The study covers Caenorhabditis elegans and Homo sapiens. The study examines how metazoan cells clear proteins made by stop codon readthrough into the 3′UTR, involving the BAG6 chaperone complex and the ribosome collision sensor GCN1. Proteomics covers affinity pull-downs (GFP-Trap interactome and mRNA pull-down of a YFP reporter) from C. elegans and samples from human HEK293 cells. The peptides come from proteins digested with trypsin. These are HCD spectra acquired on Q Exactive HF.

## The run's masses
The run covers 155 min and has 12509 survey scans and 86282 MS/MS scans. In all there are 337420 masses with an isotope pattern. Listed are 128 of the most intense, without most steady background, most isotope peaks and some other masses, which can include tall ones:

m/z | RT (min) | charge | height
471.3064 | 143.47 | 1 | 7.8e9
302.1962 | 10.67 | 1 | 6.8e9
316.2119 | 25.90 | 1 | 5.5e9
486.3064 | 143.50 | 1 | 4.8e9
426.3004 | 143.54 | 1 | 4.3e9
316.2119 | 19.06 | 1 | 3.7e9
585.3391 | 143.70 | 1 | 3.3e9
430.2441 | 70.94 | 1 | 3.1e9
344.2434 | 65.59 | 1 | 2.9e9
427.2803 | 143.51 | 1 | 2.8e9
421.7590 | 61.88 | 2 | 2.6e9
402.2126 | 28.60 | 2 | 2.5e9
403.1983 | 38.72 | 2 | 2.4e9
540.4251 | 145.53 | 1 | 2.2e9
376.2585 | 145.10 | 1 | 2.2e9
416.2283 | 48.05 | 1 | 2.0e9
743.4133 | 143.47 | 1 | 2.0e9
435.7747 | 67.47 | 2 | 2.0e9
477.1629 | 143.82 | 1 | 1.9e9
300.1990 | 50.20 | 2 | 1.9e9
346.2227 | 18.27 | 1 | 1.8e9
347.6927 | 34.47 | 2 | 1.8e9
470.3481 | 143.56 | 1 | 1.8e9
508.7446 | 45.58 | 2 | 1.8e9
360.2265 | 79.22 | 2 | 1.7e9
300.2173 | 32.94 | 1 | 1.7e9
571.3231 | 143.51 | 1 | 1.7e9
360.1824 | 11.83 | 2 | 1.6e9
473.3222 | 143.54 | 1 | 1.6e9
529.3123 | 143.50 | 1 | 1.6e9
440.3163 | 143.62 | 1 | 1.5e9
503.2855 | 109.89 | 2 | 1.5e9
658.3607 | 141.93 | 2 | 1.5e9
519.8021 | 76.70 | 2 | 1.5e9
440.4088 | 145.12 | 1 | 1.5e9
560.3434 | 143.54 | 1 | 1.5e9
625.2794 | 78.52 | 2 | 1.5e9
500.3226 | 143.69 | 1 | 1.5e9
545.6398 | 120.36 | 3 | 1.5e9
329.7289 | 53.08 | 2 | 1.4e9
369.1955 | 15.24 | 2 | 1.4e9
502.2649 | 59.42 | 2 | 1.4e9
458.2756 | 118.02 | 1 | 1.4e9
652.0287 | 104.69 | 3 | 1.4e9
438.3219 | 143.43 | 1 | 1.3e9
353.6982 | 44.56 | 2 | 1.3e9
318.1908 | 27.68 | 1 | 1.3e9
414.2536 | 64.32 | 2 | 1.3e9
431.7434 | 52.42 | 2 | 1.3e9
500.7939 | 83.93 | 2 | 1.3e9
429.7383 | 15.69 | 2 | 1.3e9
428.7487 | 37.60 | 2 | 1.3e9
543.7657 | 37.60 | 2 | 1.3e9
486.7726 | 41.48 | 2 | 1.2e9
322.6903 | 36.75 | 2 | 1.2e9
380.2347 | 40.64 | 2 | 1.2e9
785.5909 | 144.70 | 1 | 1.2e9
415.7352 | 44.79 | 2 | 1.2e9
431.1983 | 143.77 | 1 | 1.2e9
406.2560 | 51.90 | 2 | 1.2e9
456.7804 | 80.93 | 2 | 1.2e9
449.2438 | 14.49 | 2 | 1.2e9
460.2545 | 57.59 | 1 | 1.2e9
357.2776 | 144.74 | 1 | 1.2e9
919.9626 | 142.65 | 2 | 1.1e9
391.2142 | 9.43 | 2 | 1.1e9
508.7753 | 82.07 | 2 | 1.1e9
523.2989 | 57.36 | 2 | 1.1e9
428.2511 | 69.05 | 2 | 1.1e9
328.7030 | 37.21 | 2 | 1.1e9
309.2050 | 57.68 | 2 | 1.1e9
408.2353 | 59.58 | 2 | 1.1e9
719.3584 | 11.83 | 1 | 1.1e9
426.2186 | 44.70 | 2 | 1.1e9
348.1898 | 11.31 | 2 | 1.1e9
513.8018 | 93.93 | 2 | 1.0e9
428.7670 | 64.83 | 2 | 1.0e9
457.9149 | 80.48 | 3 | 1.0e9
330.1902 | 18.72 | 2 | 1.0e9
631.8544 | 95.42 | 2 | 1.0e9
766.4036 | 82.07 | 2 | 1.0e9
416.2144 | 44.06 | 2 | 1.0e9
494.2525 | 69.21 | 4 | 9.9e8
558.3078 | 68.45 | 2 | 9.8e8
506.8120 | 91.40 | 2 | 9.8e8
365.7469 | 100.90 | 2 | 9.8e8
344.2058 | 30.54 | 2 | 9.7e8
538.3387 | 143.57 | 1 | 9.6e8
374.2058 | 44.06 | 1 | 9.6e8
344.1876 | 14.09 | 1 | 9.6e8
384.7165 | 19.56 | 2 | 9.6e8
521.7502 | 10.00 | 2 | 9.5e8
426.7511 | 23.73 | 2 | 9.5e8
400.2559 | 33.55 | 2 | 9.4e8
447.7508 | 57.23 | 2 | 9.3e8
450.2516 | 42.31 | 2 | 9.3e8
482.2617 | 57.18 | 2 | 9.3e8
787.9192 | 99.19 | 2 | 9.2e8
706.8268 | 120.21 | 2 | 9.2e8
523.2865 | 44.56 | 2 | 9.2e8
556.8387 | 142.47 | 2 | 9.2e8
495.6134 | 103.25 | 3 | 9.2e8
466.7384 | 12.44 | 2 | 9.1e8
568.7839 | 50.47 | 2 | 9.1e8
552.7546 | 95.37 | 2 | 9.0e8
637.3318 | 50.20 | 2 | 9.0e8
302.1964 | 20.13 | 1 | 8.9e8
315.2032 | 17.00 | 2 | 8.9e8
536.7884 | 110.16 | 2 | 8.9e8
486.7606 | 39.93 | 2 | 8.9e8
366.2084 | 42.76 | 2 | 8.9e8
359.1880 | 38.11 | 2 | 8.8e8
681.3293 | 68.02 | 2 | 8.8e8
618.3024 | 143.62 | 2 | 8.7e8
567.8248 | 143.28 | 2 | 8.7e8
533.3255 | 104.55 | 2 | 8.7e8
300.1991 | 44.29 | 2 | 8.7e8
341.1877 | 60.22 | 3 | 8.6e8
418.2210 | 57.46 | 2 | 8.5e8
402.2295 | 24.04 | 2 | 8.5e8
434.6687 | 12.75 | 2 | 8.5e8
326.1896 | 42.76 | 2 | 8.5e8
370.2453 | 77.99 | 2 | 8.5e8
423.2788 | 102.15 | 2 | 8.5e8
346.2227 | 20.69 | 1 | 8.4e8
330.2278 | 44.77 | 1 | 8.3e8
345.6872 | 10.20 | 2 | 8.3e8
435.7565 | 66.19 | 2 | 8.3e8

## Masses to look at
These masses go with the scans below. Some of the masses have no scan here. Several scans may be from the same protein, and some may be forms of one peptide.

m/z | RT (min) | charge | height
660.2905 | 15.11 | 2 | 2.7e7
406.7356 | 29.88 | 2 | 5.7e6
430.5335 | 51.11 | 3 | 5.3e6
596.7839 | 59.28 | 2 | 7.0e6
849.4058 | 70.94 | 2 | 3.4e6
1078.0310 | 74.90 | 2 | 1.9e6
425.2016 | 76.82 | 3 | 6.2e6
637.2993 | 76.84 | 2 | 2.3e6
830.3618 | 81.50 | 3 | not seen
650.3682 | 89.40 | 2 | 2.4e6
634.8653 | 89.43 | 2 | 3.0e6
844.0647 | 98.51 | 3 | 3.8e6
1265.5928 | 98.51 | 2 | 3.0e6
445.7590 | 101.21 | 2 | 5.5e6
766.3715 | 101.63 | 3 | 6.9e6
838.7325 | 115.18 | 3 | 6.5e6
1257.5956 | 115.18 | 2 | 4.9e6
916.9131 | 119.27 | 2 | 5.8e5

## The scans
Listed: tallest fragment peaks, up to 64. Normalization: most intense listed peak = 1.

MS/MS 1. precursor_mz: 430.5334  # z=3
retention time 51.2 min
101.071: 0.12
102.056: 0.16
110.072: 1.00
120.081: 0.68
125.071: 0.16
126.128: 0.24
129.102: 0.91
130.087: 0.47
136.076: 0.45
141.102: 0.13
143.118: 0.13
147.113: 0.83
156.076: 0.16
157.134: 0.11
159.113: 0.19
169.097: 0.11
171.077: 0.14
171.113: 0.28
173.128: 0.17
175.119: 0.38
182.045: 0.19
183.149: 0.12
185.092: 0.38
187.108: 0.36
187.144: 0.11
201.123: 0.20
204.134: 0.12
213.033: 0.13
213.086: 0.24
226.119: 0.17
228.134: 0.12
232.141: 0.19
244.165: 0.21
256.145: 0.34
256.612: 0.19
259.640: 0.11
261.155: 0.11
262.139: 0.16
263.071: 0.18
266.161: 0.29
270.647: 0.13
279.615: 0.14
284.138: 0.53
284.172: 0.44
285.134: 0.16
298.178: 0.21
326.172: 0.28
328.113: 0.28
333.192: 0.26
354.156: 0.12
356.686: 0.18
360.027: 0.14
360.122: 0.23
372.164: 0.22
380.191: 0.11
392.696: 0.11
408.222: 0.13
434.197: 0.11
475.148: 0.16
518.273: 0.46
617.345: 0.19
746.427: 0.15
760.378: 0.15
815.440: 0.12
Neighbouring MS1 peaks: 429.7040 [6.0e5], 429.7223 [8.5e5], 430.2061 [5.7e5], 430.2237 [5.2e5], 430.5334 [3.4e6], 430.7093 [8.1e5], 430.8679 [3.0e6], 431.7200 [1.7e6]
Ion assignments: y(1) +K = 147.113, y(2) +H = 284.172, y(4) +SF = 518.273, y(4)²⁺ = 259.640, y(5) +V = 617.345, y(7) +PT = 815.440, y(7)²⁺ = 408.222, b(2) +DP = 213.086, b(3) +D = 328.113, b(4) +M[+15.9949] = 475.148, y(1)-H2O = 129.102, y(1)-NH3 = 130.087, y(2)-H2O = 266.161, a(2) = 185.092, PTV internal = 298.178, SFH-H2O internal = 354.156, PDM[+15.9949] internal = 360.122, SFH internal = 372.164, Imm-H = 110.072, Imm-F = 120.081
Sequence: DPDM[+15.9949]PTVSFHK
Conf.: confident
Source protein: Cell death abnormality protein 1 (ced-1, Q9XWD6)

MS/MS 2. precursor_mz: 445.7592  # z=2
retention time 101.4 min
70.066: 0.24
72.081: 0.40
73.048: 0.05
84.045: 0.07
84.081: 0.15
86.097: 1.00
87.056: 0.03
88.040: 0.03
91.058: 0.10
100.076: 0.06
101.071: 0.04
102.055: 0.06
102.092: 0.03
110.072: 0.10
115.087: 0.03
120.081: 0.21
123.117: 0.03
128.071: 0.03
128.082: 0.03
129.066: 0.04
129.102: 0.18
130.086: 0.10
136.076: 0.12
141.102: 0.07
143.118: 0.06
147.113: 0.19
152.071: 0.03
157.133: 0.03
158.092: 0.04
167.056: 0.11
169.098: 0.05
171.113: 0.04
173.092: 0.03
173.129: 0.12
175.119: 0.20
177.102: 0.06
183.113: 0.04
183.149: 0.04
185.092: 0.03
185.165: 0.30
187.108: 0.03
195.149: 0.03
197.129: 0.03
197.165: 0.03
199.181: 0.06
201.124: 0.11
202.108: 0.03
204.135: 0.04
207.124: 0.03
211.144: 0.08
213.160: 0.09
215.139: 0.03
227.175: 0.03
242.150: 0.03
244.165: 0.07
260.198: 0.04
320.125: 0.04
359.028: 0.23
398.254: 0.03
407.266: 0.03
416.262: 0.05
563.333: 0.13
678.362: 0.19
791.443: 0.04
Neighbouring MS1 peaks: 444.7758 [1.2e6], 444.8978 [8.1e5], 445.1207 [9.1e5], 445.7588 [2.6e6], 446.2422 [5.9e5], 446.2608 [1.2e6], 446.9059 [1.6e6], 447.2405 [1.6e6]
Ion assignments: y(1) +R = 175.119, y(4) +GLA = 416.262, y(5) +F = 563.333, y(6) +D = 678.362, y(7) +L = 791.443, b(2) +VL = 213.160, y(1)-NH3 = 158.092, y(4)-H2O = 398.254, b(2)-H2O = 195.149, a(2) = 185.165, GL-CO internal = 143.118, GL internal = 171.113, GLA internal = 242.150, DFG internal = 320.125, Imm-V = 72.081, Imm-L/I = 86.097, Imm-D = 88.040, Imm-F = 120.081
Sequence: VLDFGLAR
Conf.: confident
Source protein: GLH-binding kinase 1 (kgb-1, O44408) (or a close relative)

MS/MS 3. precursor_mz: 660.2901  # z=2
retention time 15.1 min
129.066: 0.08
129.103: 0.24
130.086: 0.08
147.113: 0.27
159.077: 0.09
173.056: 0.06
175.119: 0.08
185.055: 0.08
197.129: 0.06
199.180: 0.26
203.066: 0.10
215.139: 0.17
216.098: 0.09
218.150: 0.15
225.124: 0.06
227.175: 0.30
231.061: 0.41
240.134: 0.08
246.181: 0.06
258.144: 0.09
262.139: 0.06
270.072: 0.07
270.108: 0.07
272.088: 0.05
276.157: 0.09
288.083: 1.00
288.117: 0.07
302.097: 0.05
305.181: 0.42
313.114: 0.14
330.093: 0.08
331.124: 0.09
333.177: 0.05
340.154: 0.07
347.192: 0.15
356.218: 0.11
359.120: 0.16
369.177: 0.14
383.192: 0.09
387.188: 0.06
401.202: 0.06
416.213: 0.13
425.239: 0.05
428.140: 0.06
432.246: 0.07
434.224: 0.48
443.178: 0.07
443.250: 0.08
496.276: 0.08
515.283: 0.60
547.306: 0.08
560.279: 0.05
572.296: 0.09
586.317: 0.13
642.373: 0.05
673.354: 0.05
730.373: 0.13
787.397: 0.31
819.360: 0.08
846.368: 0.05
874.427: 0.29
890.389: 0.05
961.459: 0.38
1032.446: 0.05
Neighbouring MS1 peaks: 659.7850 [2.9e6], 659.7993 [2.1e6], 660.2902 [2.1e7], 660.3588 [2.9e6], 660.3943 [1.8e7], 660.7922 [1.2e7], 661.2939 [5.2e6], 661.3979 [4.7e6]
Ion assignments: y(1) +K = 147.113, y(2) +E = 276.157, y(3) +A = 347.192, y(5) +PA = 515.283, y(6) +A = 586.317, y(7) +S = 673.354, y(8) +G = 730.373, y(9) +G = 787.397, y(10) +S = 874.427, y(11) +S = 961.459, b(2) +DD = 231.061, b(3) +G = 288.083, b(4) +A = 359.120, y(1)-H2O = 129.103, y(1)-NH3 = 130.086, y(2)-H2O = 258.144, y(4)-NH3 = 401.202, b(3)-H2O = 270.072, b(5)-H2O = 428.140, a(2) = 203.066, a(4) = 331.124, GA internal = 129.066, AS internal = 159.077, DG internal = 173.056, GAS internal = 216.098, APA internal = 240.134, PAAE internal = 369.177
Sequence: DDGASSGGSAPAAEK
Conf.: confident
Source protein: Dihydrolipoyllysine-residue acetyltransferase component of pyruvate dehydrogenase complex, mitochondrial (dlat-1, Q19749)

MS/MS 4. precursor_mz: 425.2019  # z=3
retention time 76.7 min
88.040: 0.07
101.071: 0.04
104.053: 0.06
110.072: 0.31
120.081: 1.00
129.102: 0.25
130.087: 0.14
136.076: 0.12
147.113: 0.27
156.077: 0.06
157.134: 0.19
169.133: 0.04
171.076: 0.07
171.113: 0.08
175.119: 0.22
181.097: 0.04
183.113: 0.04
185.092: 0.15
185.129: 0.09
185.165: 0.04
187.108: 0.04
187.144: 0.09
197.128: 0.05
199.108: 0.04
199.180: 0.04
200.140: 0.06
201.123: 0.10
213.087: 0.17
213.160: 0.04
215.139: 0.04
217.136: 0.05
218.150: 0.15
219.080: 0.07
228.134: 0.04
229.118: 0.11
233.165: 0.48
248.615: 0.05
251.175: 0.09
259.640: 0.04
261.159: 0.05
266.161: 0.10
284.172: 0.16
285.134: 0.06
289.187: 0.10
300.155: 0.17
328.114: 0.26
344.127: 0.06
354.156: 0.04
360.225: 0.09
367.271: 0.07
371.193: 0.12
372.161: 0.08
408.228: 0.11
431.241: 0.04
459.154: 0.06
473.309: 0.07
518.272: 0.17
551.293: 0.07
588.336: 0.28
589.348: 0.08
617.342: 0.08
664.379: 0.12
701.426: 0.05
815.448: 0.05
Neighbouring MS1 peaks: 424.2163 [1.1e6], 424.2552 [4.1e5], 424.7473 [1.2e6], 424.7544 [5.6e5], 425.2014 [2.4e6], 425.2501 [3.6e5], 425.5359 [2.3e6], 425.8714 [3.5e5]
Relative to scan 1, this peptide measures about 15.99 Da lighter. Shared peaks include that scan's b(3), y(1), y(2), y(4), y(4)²⁺, y(5), y(7) and y(7)²⁺. Shifted by that mass: scan 1's b(4) to 459.154.
Ion assignments: y(1) +K = 147.113, y(2) +H = 284.172, y(3) +F = 431.241, y(4) +S = 518.272, y(4)²⁺ = 259.640, y(5) +V = 617.342, y(7) +PT = 815.448, y(7)²⁺ = 408.228, b(2) +DP = 213.087, b(3) +D = 328.114, b(4) +M = 459.154, y(1)-H2O = 129.102, y(1)-NH3 = 130.087, y(2)-H2O = 266.161, a(1) = 88.040, a(2) = 185.092, PT-CO internal = 171.113, PT-H2O internal = 181.097, TV-H2O internal = 183.113, VS internal = 187.108, PT internal = 199.108, TV internal = 201.123, FH internal = 285.134, PDM internal = 344.127, Imm-M = 104.053, Imm-H = 110.072, Imm-F = 120.081
Sequence: DPDMPTVSFHK
Conf.: confident
Source protein: Cell death abnormality protein 1 (ced-1, Q9XWD6)

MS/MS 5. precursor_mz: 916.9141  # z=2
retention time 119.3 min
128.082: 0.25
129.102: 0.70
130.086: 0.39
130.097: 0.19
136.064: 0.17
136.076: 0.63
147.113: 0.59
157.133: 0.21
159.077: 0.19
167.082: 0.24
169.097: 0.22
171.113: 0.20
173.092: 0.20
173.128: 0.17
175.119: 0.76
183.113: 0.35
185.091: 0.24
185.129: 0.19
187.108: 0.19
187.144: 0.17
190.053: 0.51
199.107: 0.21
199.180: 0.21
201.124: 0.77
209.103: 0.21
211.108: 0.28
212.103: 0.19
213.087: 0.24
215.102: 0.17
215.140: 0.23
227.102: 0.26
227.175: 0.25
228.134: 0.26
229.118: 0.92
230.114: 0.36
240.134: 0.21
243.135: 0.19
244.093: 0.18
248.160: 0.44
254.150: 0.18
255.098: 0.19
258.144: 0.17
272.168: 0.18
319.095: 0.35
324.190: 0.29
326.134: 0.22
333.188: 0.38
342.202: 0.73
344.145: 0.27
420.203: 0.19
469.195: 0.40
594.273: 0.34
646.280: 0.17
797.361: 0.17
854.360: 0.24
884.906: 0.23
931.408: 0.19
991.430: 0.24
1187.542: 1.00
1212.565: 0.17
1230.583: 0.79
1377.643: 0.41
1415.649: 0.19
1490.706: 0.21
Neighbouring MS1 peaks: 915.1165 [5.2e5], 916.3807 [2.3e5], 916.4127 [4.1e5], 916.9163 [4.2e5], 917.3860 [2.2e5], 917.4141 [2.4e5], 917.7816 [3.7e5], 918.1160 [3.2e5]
Ion assignments: y(1) +R = 175.119, y(3) +AS = 333.188, y(7) = 854.360, y(8) +H = 991.430, y(10) +PV = 1187.542, y(10)²⁺ = 594.273, y(12) +DL = 1415.649, b(1) +[+42.0106]-M[+15.9949] = 190.053, b(2) +E = 319.095, b(5) +VDL = 646.280, b(2)-CH4SO = 255.098, b(4)-CH4SO = 469.195, precursor-CH4SO²⁺ = 884.906, EVD-H2O internal = 326.134, EVD internal = 344.145, Imm-Y = 136.076
Sequence: [+42.0106]-M[+15.9949]EVDLPVHNEYDASR
Conf.: confident
Source protein: GLH-binding kinase 1 (kgb-1, O44408)

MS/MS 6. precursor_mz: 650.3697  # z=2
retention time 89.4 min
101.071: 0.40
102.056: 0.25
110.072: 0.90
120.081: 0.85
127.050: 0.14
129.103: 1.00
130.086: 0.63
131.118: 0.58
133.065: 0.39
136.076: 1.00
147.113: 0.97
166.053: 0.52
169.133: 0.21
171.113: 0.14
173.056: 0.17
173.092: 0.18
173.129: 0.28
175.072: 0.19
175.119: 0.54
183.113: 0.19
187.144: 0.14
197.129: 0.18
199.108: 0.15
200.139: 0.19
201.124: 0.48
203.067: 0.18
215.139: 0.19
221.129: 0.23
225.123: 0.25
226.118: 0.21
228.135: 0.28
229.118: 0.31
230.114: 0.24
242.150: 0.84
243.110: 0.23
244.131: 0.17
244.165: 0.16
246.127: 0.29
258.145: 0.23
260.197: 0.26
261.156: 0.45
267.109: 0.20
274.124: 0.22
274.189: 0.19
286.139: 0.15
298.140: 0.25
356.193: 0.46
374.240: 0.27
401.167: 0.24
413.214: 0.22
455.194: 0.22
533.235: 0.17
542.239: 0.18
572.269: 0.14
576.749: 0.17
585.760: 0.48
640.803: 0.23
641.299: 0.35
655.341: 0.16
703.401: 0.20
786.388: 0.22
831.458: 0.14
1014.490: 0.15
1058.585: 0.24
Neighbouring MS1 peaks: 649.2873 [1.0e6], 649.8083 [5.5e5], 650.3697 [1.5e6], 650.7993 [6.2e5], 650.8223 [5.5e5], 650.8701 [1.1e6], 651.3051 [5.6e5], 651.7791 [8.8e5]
Ion assignments: y(1) +K = 147.113, y(2) +N = 261.156, y(3) +L = 374.240, y(6) +DTI = 703.401, y(7) +Q = 831.458, y(9) +NI = 1058.585, b(2) +IQ = 242.150, b(3) +N = 356.193, y(1)-H2O = 129.103, y(1)-NH3 = 130.086, y(2)-NH3 = 244.131, b(2)-NH3 = 225.123, Imm-Q = 101.071
Sequence: IQNIQDTILNK
Conf.: confident
Source protein: Protein mel-28 (mel-28, Q18508)

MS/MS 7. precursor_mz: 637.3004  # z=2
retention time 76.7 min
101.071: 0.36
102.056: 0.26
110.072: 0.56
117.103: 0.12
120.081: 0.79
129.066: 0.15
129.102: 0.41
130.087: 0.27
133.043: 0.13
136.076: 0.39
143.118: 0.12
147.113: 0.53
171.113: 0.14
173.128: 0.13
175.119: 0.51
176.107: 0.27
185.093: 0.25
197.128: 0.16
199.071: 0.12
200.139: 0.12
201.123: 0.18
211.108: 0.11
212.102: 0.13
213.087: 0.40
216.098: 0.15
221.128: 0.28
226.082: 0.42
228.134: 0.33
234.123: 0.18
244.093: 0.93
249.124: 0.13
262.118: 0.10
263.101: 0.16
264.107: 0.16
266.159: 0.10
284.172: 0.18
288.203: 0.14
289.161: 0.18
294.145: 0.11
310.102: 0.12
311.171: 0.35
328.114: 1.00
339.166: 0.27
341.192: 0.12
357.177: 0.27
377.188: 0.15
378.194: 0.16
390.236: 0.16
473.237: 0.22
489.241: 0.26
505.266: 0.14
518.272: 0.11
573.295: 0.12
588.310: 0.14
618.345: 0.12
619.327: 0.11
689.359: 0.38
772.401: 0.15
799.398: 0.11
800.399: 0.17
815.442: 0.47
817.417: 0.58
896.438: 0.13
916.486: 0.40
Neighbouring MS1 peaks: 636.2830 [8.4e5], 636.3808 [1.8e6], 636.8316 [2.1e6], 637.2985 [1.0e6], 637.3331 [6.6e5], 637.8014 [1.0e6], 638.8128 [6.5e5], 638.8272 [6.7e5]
Same neutral mass as scan 4, at another charge and at about the same time. The peaks in common include that scan's b(2), b(3), y(1), y(2), y(4) and y(7).
Ion assignments: y(1) +K = 147.113, y(2) +H = 284.172, y(4) +SF = 518.272, y(7) +PTV = 815.442, b(2) +DP = 213.087, b(3) +D = 328.114, y(1)-H2O = 129.102, y(1)-NH3 = 130.087, y(2)-H2O = 266.159, b(3)-H2O = 310.102, a(2) = 185.093, Imm-H = 110.072, Imm-F = 120.081
Sequence: DPDMPTVSFHK
Conf.: confident
Source protein: Cell death abnormality protein 1 (ced-1, Q9XWD6)
Looks chimeric with: ENIVQTVAENR/2 at m/z 636.83, with y(1) = 175.119, b(2) = 244.093, y(2) = 289.161, b(3) = 357.177, y(4) = 489.241, y(5) = 588.310, y(6) = 689.359, y(7) = 817.417, y(8) = 916.486

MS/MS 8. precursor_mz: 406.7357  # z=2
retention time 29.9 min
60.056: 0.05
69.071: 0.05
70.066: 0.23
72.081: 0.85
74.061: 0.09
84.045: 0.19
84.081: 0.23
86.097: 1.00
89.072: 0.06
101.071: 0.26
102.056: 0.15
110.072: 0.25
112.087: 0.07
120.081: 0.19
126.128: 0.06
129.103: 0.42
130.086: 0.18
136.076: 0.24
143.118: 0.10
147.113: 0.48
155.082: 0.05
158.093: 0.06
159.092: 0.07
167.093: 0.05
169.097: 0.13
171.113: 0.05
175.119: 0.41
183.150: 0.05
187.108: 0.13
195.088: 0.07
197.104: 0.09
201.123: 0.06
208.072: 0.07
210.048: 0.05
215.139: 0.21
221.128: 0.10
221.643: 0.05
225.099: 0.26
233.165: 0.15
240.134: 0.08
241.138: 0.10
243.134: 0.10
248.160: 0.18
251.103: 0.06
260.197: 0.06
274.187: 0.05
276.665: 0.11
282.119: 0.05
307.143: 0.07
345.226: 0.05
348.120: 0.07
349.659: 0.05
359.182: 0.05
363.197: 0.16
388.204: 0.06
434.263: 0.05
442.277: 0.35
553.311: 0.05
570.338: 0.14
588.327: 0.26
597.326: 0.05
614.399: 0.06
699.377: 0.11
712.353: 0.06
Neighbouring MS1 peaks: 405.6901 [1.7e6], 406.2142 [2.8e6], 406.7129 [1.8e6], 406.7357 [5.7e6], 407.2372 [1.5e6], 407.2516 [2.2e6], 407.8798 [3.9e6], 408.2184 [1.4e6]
Ion assignments: y(1) +R = 175.119, y(2) +V = 274.187, y(3) +A = 345.226, y(4) +P = 442.277, y(4)²⁺ = 221.643, y(5) +Q = 570.338, y(6) +E = 699.377, b(2) +IE = 243.134, y(1)-NH3 = 158.093, y(5)-NH3 = 553.311, a(2) = 215.139, Imm-P = 70.066, Imm-V = 72.081, Imm-E-H2O = 84.045, Imm-L/I = 86.097, Imm-Q = 101.071, Imm-E = 102.056, Imm-R-NH3 = 112.087
Sequence: IEQPAVR
Conf.: probable
Source protein: CRAL-TRIO domain-containing protein T23G5.2 (T23G5.2, Q03606)

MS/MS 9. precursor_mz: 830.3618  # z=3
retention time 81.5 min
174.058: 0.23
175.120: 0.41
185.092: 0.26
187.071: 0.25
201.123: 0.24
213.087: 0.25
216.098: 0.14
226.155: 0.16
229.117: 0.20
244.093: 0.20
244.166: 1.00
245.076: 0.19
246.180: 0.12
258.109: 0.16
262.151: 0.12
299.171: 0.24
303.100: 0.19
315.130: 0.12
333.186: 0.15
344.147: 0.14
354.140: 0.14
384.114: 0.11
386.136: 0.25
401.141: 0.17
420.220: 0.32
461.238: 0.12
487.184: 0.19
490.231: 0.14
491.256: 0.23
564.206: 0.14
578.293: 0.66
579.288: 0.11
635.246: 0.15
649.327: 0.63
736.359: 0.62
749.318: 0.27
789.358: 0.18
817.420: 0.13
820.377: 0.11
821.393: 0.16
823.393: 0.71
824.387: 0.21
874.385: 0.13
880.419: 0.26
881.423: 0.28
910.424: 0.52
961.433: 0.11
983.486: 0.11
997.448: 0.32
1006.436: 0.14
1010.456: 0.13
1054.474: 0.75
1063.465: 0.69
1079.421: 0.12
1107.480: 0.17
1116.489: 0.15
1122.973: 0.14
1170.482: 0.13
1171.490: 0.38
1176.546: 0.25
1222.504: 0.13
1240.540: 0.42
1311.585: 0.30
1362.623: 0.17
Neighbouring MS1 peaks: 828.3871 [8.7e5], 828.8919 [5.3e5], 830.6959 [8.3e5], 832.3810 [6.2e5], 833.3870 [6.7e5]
Ion assignments: y(1) +R = 175.120, y(2) +S = 262.151, y(3) +A = 333.186, y(4) +S = 420.220, y(5) +A = 491.256, y(6) +S = 578.293, y(7) +A = 649.327, y(8) +S = 736.359, y(9) +S = 823.393, y(10) +S = 910.424, y(11) +S = 997.448, y(12) +G = 1054.474, y(14) +GE = 1240.540, y(15) +A = 1311.585, b(4) = 401.141, b(5) +Y = 564.206, b(6) +A = 635.246, b(10) = 1079.421, y(11)-H2O²⁺ = 490.231, b(4)-NH3 = 384.114, GE internal = 187.071, SL internal = 201.123, LD internal = 229.117, GEG internal = 244.093, DE internal = 245.076, AGE internal = 258.109, AGEG internal = 315.130, DEV internal = 344.147
Sequence: GNNDYASLDEVAGEGSSSSASASASR
Conf.: confident
Source protein: Cell death abnormality protein 1 (ced-1, Q9XWD6)

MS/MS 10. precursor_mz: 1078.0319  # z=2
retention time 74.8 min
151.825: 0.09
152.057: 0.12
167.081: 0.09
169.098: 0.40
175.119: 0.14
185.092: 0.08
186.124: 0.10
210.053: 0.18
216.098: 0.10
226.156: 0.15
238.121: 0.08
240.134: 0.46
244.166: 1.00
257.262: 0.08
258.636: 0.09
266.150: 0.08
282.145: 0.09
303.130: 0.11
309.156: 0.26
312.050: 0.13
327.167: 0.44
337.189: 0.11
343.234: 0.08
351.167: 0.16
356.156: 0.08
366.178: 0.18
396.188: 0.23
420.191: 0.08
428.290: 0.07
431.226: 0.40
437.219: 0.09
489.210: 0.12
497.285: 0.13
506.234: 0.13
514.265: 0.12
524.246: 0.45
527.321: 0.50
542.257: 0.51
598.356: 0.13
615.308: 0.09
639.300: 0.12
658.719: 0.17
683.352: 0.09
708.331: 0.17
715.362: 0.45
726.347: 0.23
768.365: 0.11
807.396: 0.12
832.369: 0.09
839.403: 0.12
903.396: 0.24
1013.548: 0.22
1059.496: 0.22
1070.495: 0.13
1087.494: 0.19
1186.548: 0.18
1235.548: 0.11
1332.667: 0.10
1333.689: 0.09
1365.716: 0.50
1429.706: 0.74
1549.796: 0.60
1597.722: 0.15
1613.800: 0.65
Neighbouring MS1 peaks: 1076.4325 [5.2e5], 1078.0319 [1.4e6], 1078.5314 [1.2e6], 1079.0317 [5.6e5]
Ion assignments: y(2) +PK = 244.166, y(3) +V = 343.234, y(5) +PS = 527.321, y(6) +A = 598.356, y(12) = 1332.667, y(13) +P = 1429.706, y(13)²⁺ = 715.362, y(15) +PS = 1613.800, y(15)²⁺ = 807.396, b(2) +PA = 169.098, b(3) +A = 240.134, b(4) +S = 327.167, b(6) +SQ = 542.257, b(8) +PS = 726.347, y(2)-H2O = 226.156, y(13)-CH4SO = 1365.716, y(15)-CH4SO = 1549.796, b(4)-H2O = 309.156, b(5)-H2O = 396.188, b(6)-H2O = 524.246, b(8)-H2O = 708.331, a(6) = 514.265, PS-H2O internal = 167.081, PS internal = 185.092, SQ internal = 216.098, PPA internal = 266.150, PSP internal = 282.145, SSQ internal = 303.130
Sequence: PAASSQPSPPAQM[+15.9949]YQAPSVPK
Conf.: probable
Source protein: Dihydrolipoyllysine-residue acetyltransferase component of pyruvate dehydrogenase complex, mitochondrial (dlat-1, Q19749)

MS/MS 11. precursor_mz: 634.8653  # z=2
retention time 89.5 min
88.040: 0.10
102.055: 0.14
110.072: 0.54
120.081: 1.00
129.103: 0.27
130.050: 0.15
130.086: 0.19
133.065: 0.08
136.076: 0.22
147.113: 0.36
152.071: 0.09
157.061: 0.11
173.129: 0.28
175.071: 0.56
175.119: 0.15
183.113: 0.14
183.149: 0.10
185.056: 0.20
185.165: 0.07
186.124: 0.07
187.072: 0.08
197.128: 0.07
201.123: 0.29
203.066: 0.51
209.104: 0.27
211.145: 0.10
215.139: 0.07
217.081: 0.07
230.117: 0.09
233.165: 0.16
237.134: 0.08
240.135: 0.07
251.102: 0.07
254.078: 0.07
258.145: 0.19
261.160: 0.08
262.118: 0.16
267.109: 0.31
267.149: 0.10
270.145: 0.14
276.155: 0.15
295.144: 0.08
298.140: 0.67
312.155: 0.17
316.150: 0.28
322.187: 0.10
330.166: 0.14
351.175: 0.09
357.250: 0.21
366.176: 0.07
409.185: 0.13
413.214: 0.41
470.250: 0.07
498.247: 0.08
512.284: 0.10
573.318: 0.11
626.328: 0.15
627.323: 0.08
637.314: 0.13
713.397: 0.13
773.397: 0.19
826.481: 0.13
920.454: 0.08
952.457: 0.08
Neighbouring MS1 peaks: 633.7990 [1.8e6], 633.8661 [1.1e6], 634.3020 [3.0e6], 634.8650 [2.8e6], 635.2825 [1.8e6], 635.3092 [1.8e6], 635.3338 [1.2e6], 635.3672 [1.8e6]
Ion assignments: y(1) +K = 147.113, y(3) +PL = 357.250, y(6) +NNQ = 713.397, y(7) +L = 826.481, b(2) +LS = 201.123, b(3) +E = 330.166, y(1)-H2O = 129.103, y(1)-NH3 = 130.086, b(2)-H2O = 183.113, b(3)-H2O = 312.155, a(2) = 173.129, Imm-E = 102.055
Sequence: LSELLNNQPLK
Conf.: confident
Source protein: UDP-glucuronosyltransferase (ugt-25, P91039)

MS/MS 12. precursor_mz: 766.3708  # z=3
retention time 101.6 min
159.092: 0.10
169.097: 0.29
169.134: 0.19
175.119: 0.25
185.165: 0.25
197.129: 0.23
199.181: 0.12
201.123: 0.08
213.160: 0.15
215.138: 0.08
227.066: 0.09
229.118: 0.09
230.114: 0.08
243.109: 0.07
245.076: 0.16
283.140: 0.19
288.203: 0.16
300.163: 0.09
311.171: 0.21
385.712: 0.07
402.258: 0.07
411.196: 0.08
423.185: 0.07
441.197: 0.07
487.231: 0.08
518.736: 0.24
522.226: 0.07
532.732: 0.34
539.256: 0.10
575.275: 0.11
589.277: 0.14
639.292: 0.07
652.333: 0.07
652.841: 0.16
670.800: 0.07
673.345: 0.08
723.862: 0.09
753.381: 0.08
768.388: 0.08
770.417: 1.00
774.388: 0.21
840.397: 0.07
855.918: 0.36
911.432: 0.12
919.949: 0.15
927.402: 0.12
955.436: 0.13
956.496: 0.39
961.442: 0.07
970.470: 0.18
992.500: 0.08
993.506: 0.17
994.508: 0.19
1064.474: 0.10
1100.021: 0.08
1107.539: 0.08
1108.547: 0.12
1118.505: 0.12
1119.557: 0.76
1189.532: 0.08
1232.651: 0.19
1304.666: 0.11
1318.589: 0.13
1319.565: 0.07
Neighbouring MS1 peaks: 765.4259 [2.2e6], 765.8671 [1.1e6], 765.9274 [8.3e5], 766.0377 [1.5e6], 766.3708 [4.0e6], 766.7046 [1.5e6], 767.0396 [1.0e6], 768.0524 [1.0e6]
Ion assignments: y(1) +R = 175.119, y(3) +RA = 402.258, y(12)²⁺ = 673.345, y(13)²⁺ +T = 723.862, y(14)²⁺ +T = 774.388, y(15)²⁺ +Y = 855.918, y(16)²⁺ +Q = 919.949, y(17)²⁺ +T = 970.470, b(2) +ED = 245.076, y(16)-NH3²⁺ = 911.432, b(2)-H2O = 227.066, b(4)-H2O = 441.197
Sequence: EDLTQYTTVEVVGTDEDRAR
Conf.: probable
Source protein: Ataxin-2 homolog (atx-2, G5ED29)
Looks chimeric with: PANQQVEC[+57.0215]HIYWPQQELR/3 at m/z 766.04, with b(2) = 169.097, b(3) = 283.140, y(2) = 288.203, b(4) = 411.196, b(5) = 539.256, y(6) = 770.417, b(8) = 927.402, y(7) = 956.496, y(8) = 1119.557, y(9) = 1232.651

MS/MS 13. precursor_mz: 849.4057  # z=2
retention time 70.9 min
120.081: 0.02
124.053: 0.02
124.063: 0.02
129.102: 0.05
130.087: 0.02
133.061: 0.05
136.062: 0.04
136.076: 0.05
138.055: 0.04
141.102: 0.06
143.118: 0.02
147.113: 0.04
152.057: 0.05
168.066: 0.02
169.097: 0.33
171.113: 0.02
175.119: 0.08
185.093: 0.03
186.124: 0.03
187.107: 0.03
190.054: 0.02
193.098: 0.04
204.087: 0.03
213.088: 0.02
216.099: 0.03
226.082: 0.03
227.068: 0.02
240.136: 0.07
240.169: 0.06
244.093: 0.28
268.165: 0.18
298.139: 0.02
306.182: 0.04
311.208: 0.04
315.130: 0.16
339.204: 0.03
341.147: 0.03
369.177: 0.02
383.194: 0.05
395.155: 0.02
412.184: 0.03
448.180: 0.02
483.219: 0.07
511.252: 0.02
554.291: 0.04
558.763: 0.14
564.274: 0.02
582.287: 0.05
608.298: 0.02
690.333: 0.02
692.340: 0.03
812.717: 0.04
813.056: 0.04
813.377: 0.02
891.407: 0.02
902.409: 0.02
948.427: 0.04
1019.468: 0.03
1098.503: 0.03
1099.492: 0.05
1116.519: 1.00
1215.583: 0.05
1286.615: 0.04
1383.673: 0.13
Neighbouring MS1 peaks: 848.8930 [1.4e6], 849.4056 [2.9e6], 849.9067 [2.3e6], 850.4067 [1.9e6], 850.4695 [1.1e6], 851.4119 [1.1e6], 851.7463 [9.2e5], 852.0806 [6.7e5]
Ion assignments: y(1) +R = 175.119, y(6) = 690.333, y(8) +NS = 891.407, y(9) +G = 948.427, y(10) +A = 1019.468, y(11) +P = 1116.519, y(11)²⁺ = 558.763, y(12) +V = 1215.583, y(12)²⁺ = 608.298, y(13) +A = 1286.615, y(14) +P = 1383.673, y(14)²⁺ = 692.340, b(2) +DQ = 244.093, b(3) +A = 315.130, b(4) +P = 412.184, b(5) +A = 483.219, b(6) +V = 582.287, y(11)-H2O = 1098.503, y(11)-NH3 = 1099.492, b(2)-H2O = 226.082, b(2)-NH3 = 227.068, b(4)-NH3 = 395.155, b(6)-H2O = 564.274, a(2) = 216.099, a(6) = 554.291, AP-CO internal = 141.102, AV-CO internal = 143.118, AP internal = 169.097, AV internal = 171.113, APA internal = 240.136, PAV internal = 268.165, APAV internal = 339.204
Sequence: DQAPAVPAGNSGSAWNR
Conf.: confident
Source protein: Ataxin-2 homolog (atx-2, G5ED29)

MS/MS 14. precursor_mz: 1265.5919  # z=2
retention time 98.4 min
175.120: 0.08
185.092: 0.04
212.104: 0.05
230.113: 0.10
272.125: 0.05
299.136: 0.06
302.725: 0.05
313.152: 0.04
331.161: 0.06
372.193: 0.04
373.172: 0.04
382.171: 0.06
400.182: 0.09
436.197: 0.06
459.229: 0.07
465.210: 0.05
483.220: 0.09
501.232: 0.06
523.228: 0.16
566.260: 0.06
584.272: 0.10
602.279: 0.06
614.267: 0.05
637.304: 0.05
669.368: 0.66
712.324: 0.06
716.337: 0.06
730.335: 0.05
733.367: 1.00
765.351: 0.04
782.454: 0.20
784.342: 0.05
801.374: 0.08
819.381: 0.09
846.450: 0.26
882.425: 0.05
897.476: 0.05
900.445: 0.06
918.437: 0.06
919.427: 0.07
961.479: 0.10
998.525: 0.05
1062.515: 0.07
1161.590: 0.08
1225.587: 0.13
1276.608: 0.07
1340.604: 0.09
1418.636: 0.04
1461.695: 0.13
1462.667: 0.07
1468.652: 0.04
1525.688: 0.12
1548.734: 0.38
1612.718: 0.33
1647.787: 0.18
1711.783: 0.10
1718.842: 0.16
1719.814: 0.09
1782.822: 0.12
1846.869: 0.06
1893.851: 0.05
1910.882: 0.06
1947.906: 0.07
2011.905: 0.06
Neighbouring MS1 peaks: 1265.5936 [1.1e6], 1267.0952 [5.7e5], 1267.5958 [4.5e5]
Ion assignments: y(1) +R = 175.120, y(3) +NM[+15.9949] = 436.197, y(4) +S = 523.228, y(6) +PL = 733.367, y(7) +I = 846.450, y(8) +D = 961.479, y(10) +YT = 1225.587, y(11) +D = 1340.604, y(13) +GQ = 1525.688, y(14) +S = 1612.718, y(15) +V = 1711.783, y(16) +A = 1782.822, y(17) +Q = 1910.882, y(18) +T = 2011.905, b(3) +GAT = 230.113, b(9) = 819.381, b(10) +V = 918.437, b(12) +SG = 1062.515, b(15) +QDY = 1468.652, y(4)-CH4SO = 459.229, y(6)-CH4SO = 669.368, y(6)-NH3 = 716.337, y(7)-CH4SO = 782.454, y(8)-CH4SO = 897.476, y(9)-CH4SO = 998.525, y(10)-CH4SO = 1161.590, y(11)-CH4SO = 1276.608, y(13)-CH4SO = 1461.695, y(14)-CH4SO = 1548.734, y(15)-CH4SO = 1647.787, y(17)-NH3 = 1893.851, b(3)-H2O = 212.104, b(4)-H2O = 299.136, b(5)-H2O = 400.182, b(6)-H2O = 501.232, b(7)-H2O = 602.279, b(8)-H2O = 730.335, b(9)-H2O = 801.374, b(10)-H2O = 900.445, TTQ-H2O internal = 313.152, TTQ internal = 331.161
Sequence: GATSTTTQAVSGQDYTDIPLSNM[+15.9949]R
Conf.: confident
Source protein: Dihydrolipoyllysine-residue acetyltransferase component of pyruvate dehydrogenase complex, mitochondrial (dlat-1, Q19749)

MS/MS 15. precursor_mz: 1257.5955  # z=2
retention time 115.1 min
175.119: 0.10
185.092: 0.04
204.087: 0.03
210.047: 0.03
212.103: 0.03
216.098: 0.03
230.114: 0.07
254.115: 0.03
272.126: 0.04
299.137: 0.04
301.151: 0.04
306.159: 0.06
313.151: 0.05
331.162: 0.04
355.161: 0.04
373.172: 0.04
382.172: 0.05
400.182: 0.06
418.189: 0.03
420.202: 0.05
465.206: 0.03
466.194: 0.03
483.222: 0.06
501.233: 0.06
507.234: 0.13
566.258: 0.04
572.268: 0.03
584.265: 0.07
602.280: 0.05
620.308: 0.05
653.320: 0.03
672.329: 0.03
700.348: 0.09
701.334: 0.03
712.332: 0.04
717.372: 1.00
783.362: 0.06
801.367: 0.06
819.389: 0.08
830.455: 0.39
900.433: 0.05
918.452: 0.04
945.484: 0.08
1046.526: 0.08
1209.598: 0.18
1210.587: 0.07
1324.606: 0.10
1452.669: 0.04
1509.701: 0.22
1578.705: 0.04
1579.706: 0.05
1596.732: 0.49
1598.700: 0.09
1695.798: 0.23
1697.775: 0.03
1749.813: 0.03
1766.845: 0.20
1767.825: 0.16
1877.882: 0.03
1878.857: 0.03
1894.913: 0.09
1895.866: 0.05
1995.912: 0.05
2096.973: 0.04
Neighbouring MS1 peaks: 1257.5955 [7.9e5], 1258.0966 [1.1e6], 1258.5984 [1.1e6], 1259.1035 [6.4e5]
Relative to scan 14, this peptide measures about 15.99 Da lighter. The peaks in common include that scan's b(3), b(9), b(10) and y(1). Shifted by that mass: scan 14's y(3) to 420.202, y(4) to 507.234, y(6) to 717.372, y(7) to 830.455, y(8) to 945.484.
Ion assignments: y(1) +R = 175.119, y(2) +M = 306.159, y(3) +N = 420.202, y(4) +S = 507.234, y(5) +L = 620.308, y(6) +P = 717.372, y(7) +I = 830.455, y(8) +D = 945.484, y(9) +T = 1046.526, y(10) +Y = 1209.598, y(11) +D = 1324.606, y(12) +Q = 1452.669, y(13) +G = 1509.701, y(14) +S = 1596.732, y(15) +V = 1695.798, y(16) +A = 1766.845, y(17) +Q = 1894.913, y(18) +T = 1995.912, y(19) +T = 2096.973, b(3) +GAT = 230.114, b(5) +ST = 418.189, b(9) = 819.389, b(10) +V = 918.452, y(6)-NH3 = 700.348, y(14)-H2O = 1578.705, y(14)-NH3 = 1579.706, y(16)-NH3 = 1749.813, y(17)-NH3 = 1877.882, b(3)-H2O = 212.103, b(4)-H2O = 299.137, b(5)-H2O = 400.182, b(6)-H2O = 501.233, b(7)-H2O = 602.280, b(9)-H2O = 801.367, b(10)-H2O = 900.433, TQA internal = 301.151, TTQ-H2O internal = 313.151, TTQ internal = 331.162
Sequence: GATSTTTQAVSGQDYTDIPLSNMR
Conf.: confident
Source protein: Dihydrolipoyllysine-residue acetyltransferase component of pyruvate dehydrogenase complex, mitochondrial (dlat-1, Q19749)

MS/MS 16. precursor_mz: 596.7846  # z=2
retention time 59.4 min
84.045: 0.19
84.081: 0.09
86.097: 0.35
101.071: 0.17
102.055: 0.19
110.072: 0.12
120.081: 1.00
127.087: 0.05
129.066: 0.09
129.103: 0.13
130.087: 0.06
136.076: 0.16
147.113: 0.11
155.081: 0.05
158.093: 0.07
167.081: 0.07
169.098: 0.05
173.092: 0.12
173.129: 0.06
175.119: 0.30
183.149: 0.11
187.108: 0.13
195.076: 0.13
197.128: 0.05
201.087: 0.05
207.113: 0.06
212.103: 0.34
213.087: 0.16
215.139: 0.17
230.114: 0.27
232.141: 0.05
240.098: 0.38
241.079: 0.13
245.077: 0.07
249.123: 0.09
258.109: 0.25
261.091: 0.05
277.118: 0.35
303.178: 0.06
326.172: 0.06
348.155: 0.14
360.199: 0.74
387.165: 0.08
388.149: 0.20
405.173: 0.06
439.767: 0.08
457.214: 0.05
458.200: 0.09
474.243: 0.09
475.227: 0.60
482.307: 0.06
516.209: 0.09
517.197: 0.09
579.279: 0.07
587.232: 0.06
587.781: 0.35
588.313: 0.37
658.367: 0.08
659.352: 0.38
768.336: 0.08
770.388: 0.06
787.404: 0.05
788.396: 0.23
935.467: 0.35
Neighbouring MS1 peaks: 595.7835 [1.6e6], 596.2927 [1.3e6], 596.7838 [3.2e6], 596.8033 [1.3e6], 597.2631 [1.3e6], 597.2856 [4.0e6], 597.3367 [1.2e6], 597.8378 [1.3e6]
Ion assignments: y(1) +R = 175.119, y(2) +G = 232.141, y(3) +A = 303.178, y(4) +G = 360.199, y(5) +N[+0.9840] = 475.227, y(6) +L = 588.313, y(7) +A = 659.352, y(8) +E = 788.396, y(9) +F = 935.467, b(2) +QE = 258.109, b(3) +F = 405.173, y(1)-NH3 = 158.093, y(5)-NH3 = 458.200, y(8)-H2O = 770.388, b(2)-H2O = 240.098, b(2)-NH3 = 241.079, b(3)-H2O = 387.165, b(3)-NH3 = 388.149, b(4)-H2O = 516.209, b(4)-NH3 = 517.197, a(1) = 101.071, a(2) = 230.114, precursor-H2O²⁺ = 587.781, GA internal = 129.066, EA-CO internal = 173.092, EA internal = 201.087, EF-CO internal = 249.123, EF internal = 277.118, FEA internal = 348.155, Imm-E-H2O = 84.045, Imm-L/I = 86.097, Imm-E = 102.055, Imm-F = 120.081
Sequence: QEFEALN[+0.9840]GAGR
Conf.: confident
Source protein: Cell death abnormality protein 1 (ced-1, Q9XWD6)

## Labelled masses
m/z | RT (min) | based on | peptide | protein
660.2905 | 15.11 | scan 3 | DDGASSGGSAPAAEK | dlat-1
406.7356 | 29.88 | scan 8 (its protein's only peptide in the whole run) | IEQPAVR | T23G5.2 (rests on one peptide)
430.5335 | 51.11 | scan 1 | DPDM[+15.9949]PTVSFHK | ced-1
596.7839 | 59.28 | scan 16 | QEFEALN[+0.9840]GAGR | ced-1
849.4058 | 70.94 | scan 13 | DQAPAVPAGNSGSAWNR | atx-2
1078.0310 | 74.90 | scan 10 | PAASSQPSPPAQM[+15.9949]YQAPSVPK | dlat-1
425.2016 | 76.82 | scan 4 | DPDMPTVSFHK | ced-1
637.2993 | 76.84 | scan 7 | DPDMPTVSFHK | ced-1
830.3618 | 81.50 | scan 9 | GNNDYASLDEVAGEGSSSSASASASR | ced-1
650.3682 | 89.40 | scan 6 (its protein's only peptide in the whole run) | IQNIQDTILNK | mel-28 (rests on one peptide)
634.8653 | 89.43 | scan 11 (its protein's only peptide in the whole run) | LSELLNNQPLK | ugt-25 (rests on one peptide)
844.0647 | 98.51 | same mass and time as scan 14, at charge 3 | GATSTTTQAVSGQDYTDIPLSNM[+15.9949]R | dlat-1
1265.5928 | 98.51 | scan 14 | GATSTTTQAVSGQDYTDIPLSNM[+15.9949]R | dlat-1
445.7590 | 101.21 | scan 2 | VLDFGLAR | kgb-1 (or a close relative)
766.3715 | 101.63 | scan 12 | EDLTQYTTVEVVGTDEDRAR | atx-2
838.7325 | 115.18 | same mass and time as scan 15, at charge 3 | GATSTTTQAVSGQDYTDIPLSNMR | dlat-1
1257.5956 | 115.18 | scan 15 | GATSTTTQAVSGQDYTDIPLSNMR | dlat-1
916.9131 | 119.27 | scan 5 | [+42.0106]-M[+15.9949]EVDLPVHNEYDASR | kgb-1

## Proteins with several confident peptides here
- Scans 1, 4, 7, 9 and 16: 3 peptides of Cell death abnormality protein 1 (ced-1, Q9XWD6). These scans cover residues 895-905, 940-950 and 1015-1040 of its 1111 residues.
- Scans 2 and 5: 2 peptides of GLH-binding kinase 1 (kgb-1, O44408). These scans cover residues 1-15 and 180-187 of its 390 residues. 1 of the peptides could also come from a close relative.
- Scans 3, 10, 14 and 15: 3 peptides of Dihydrolipoyllysine-residue acetyltransferase component of pyruvate dehydrogenase complex, mitochondrial (dlat-1, Q19749). These scans cover residues 167-181, 188-208 and 261-284 of its 507 residues.
- Scans 12 and 13: 2 peptides of Ataxin-2 homolog (atx-2, G5ED29). These scans cover residues 179-198 and 396-412 of its 959 residues.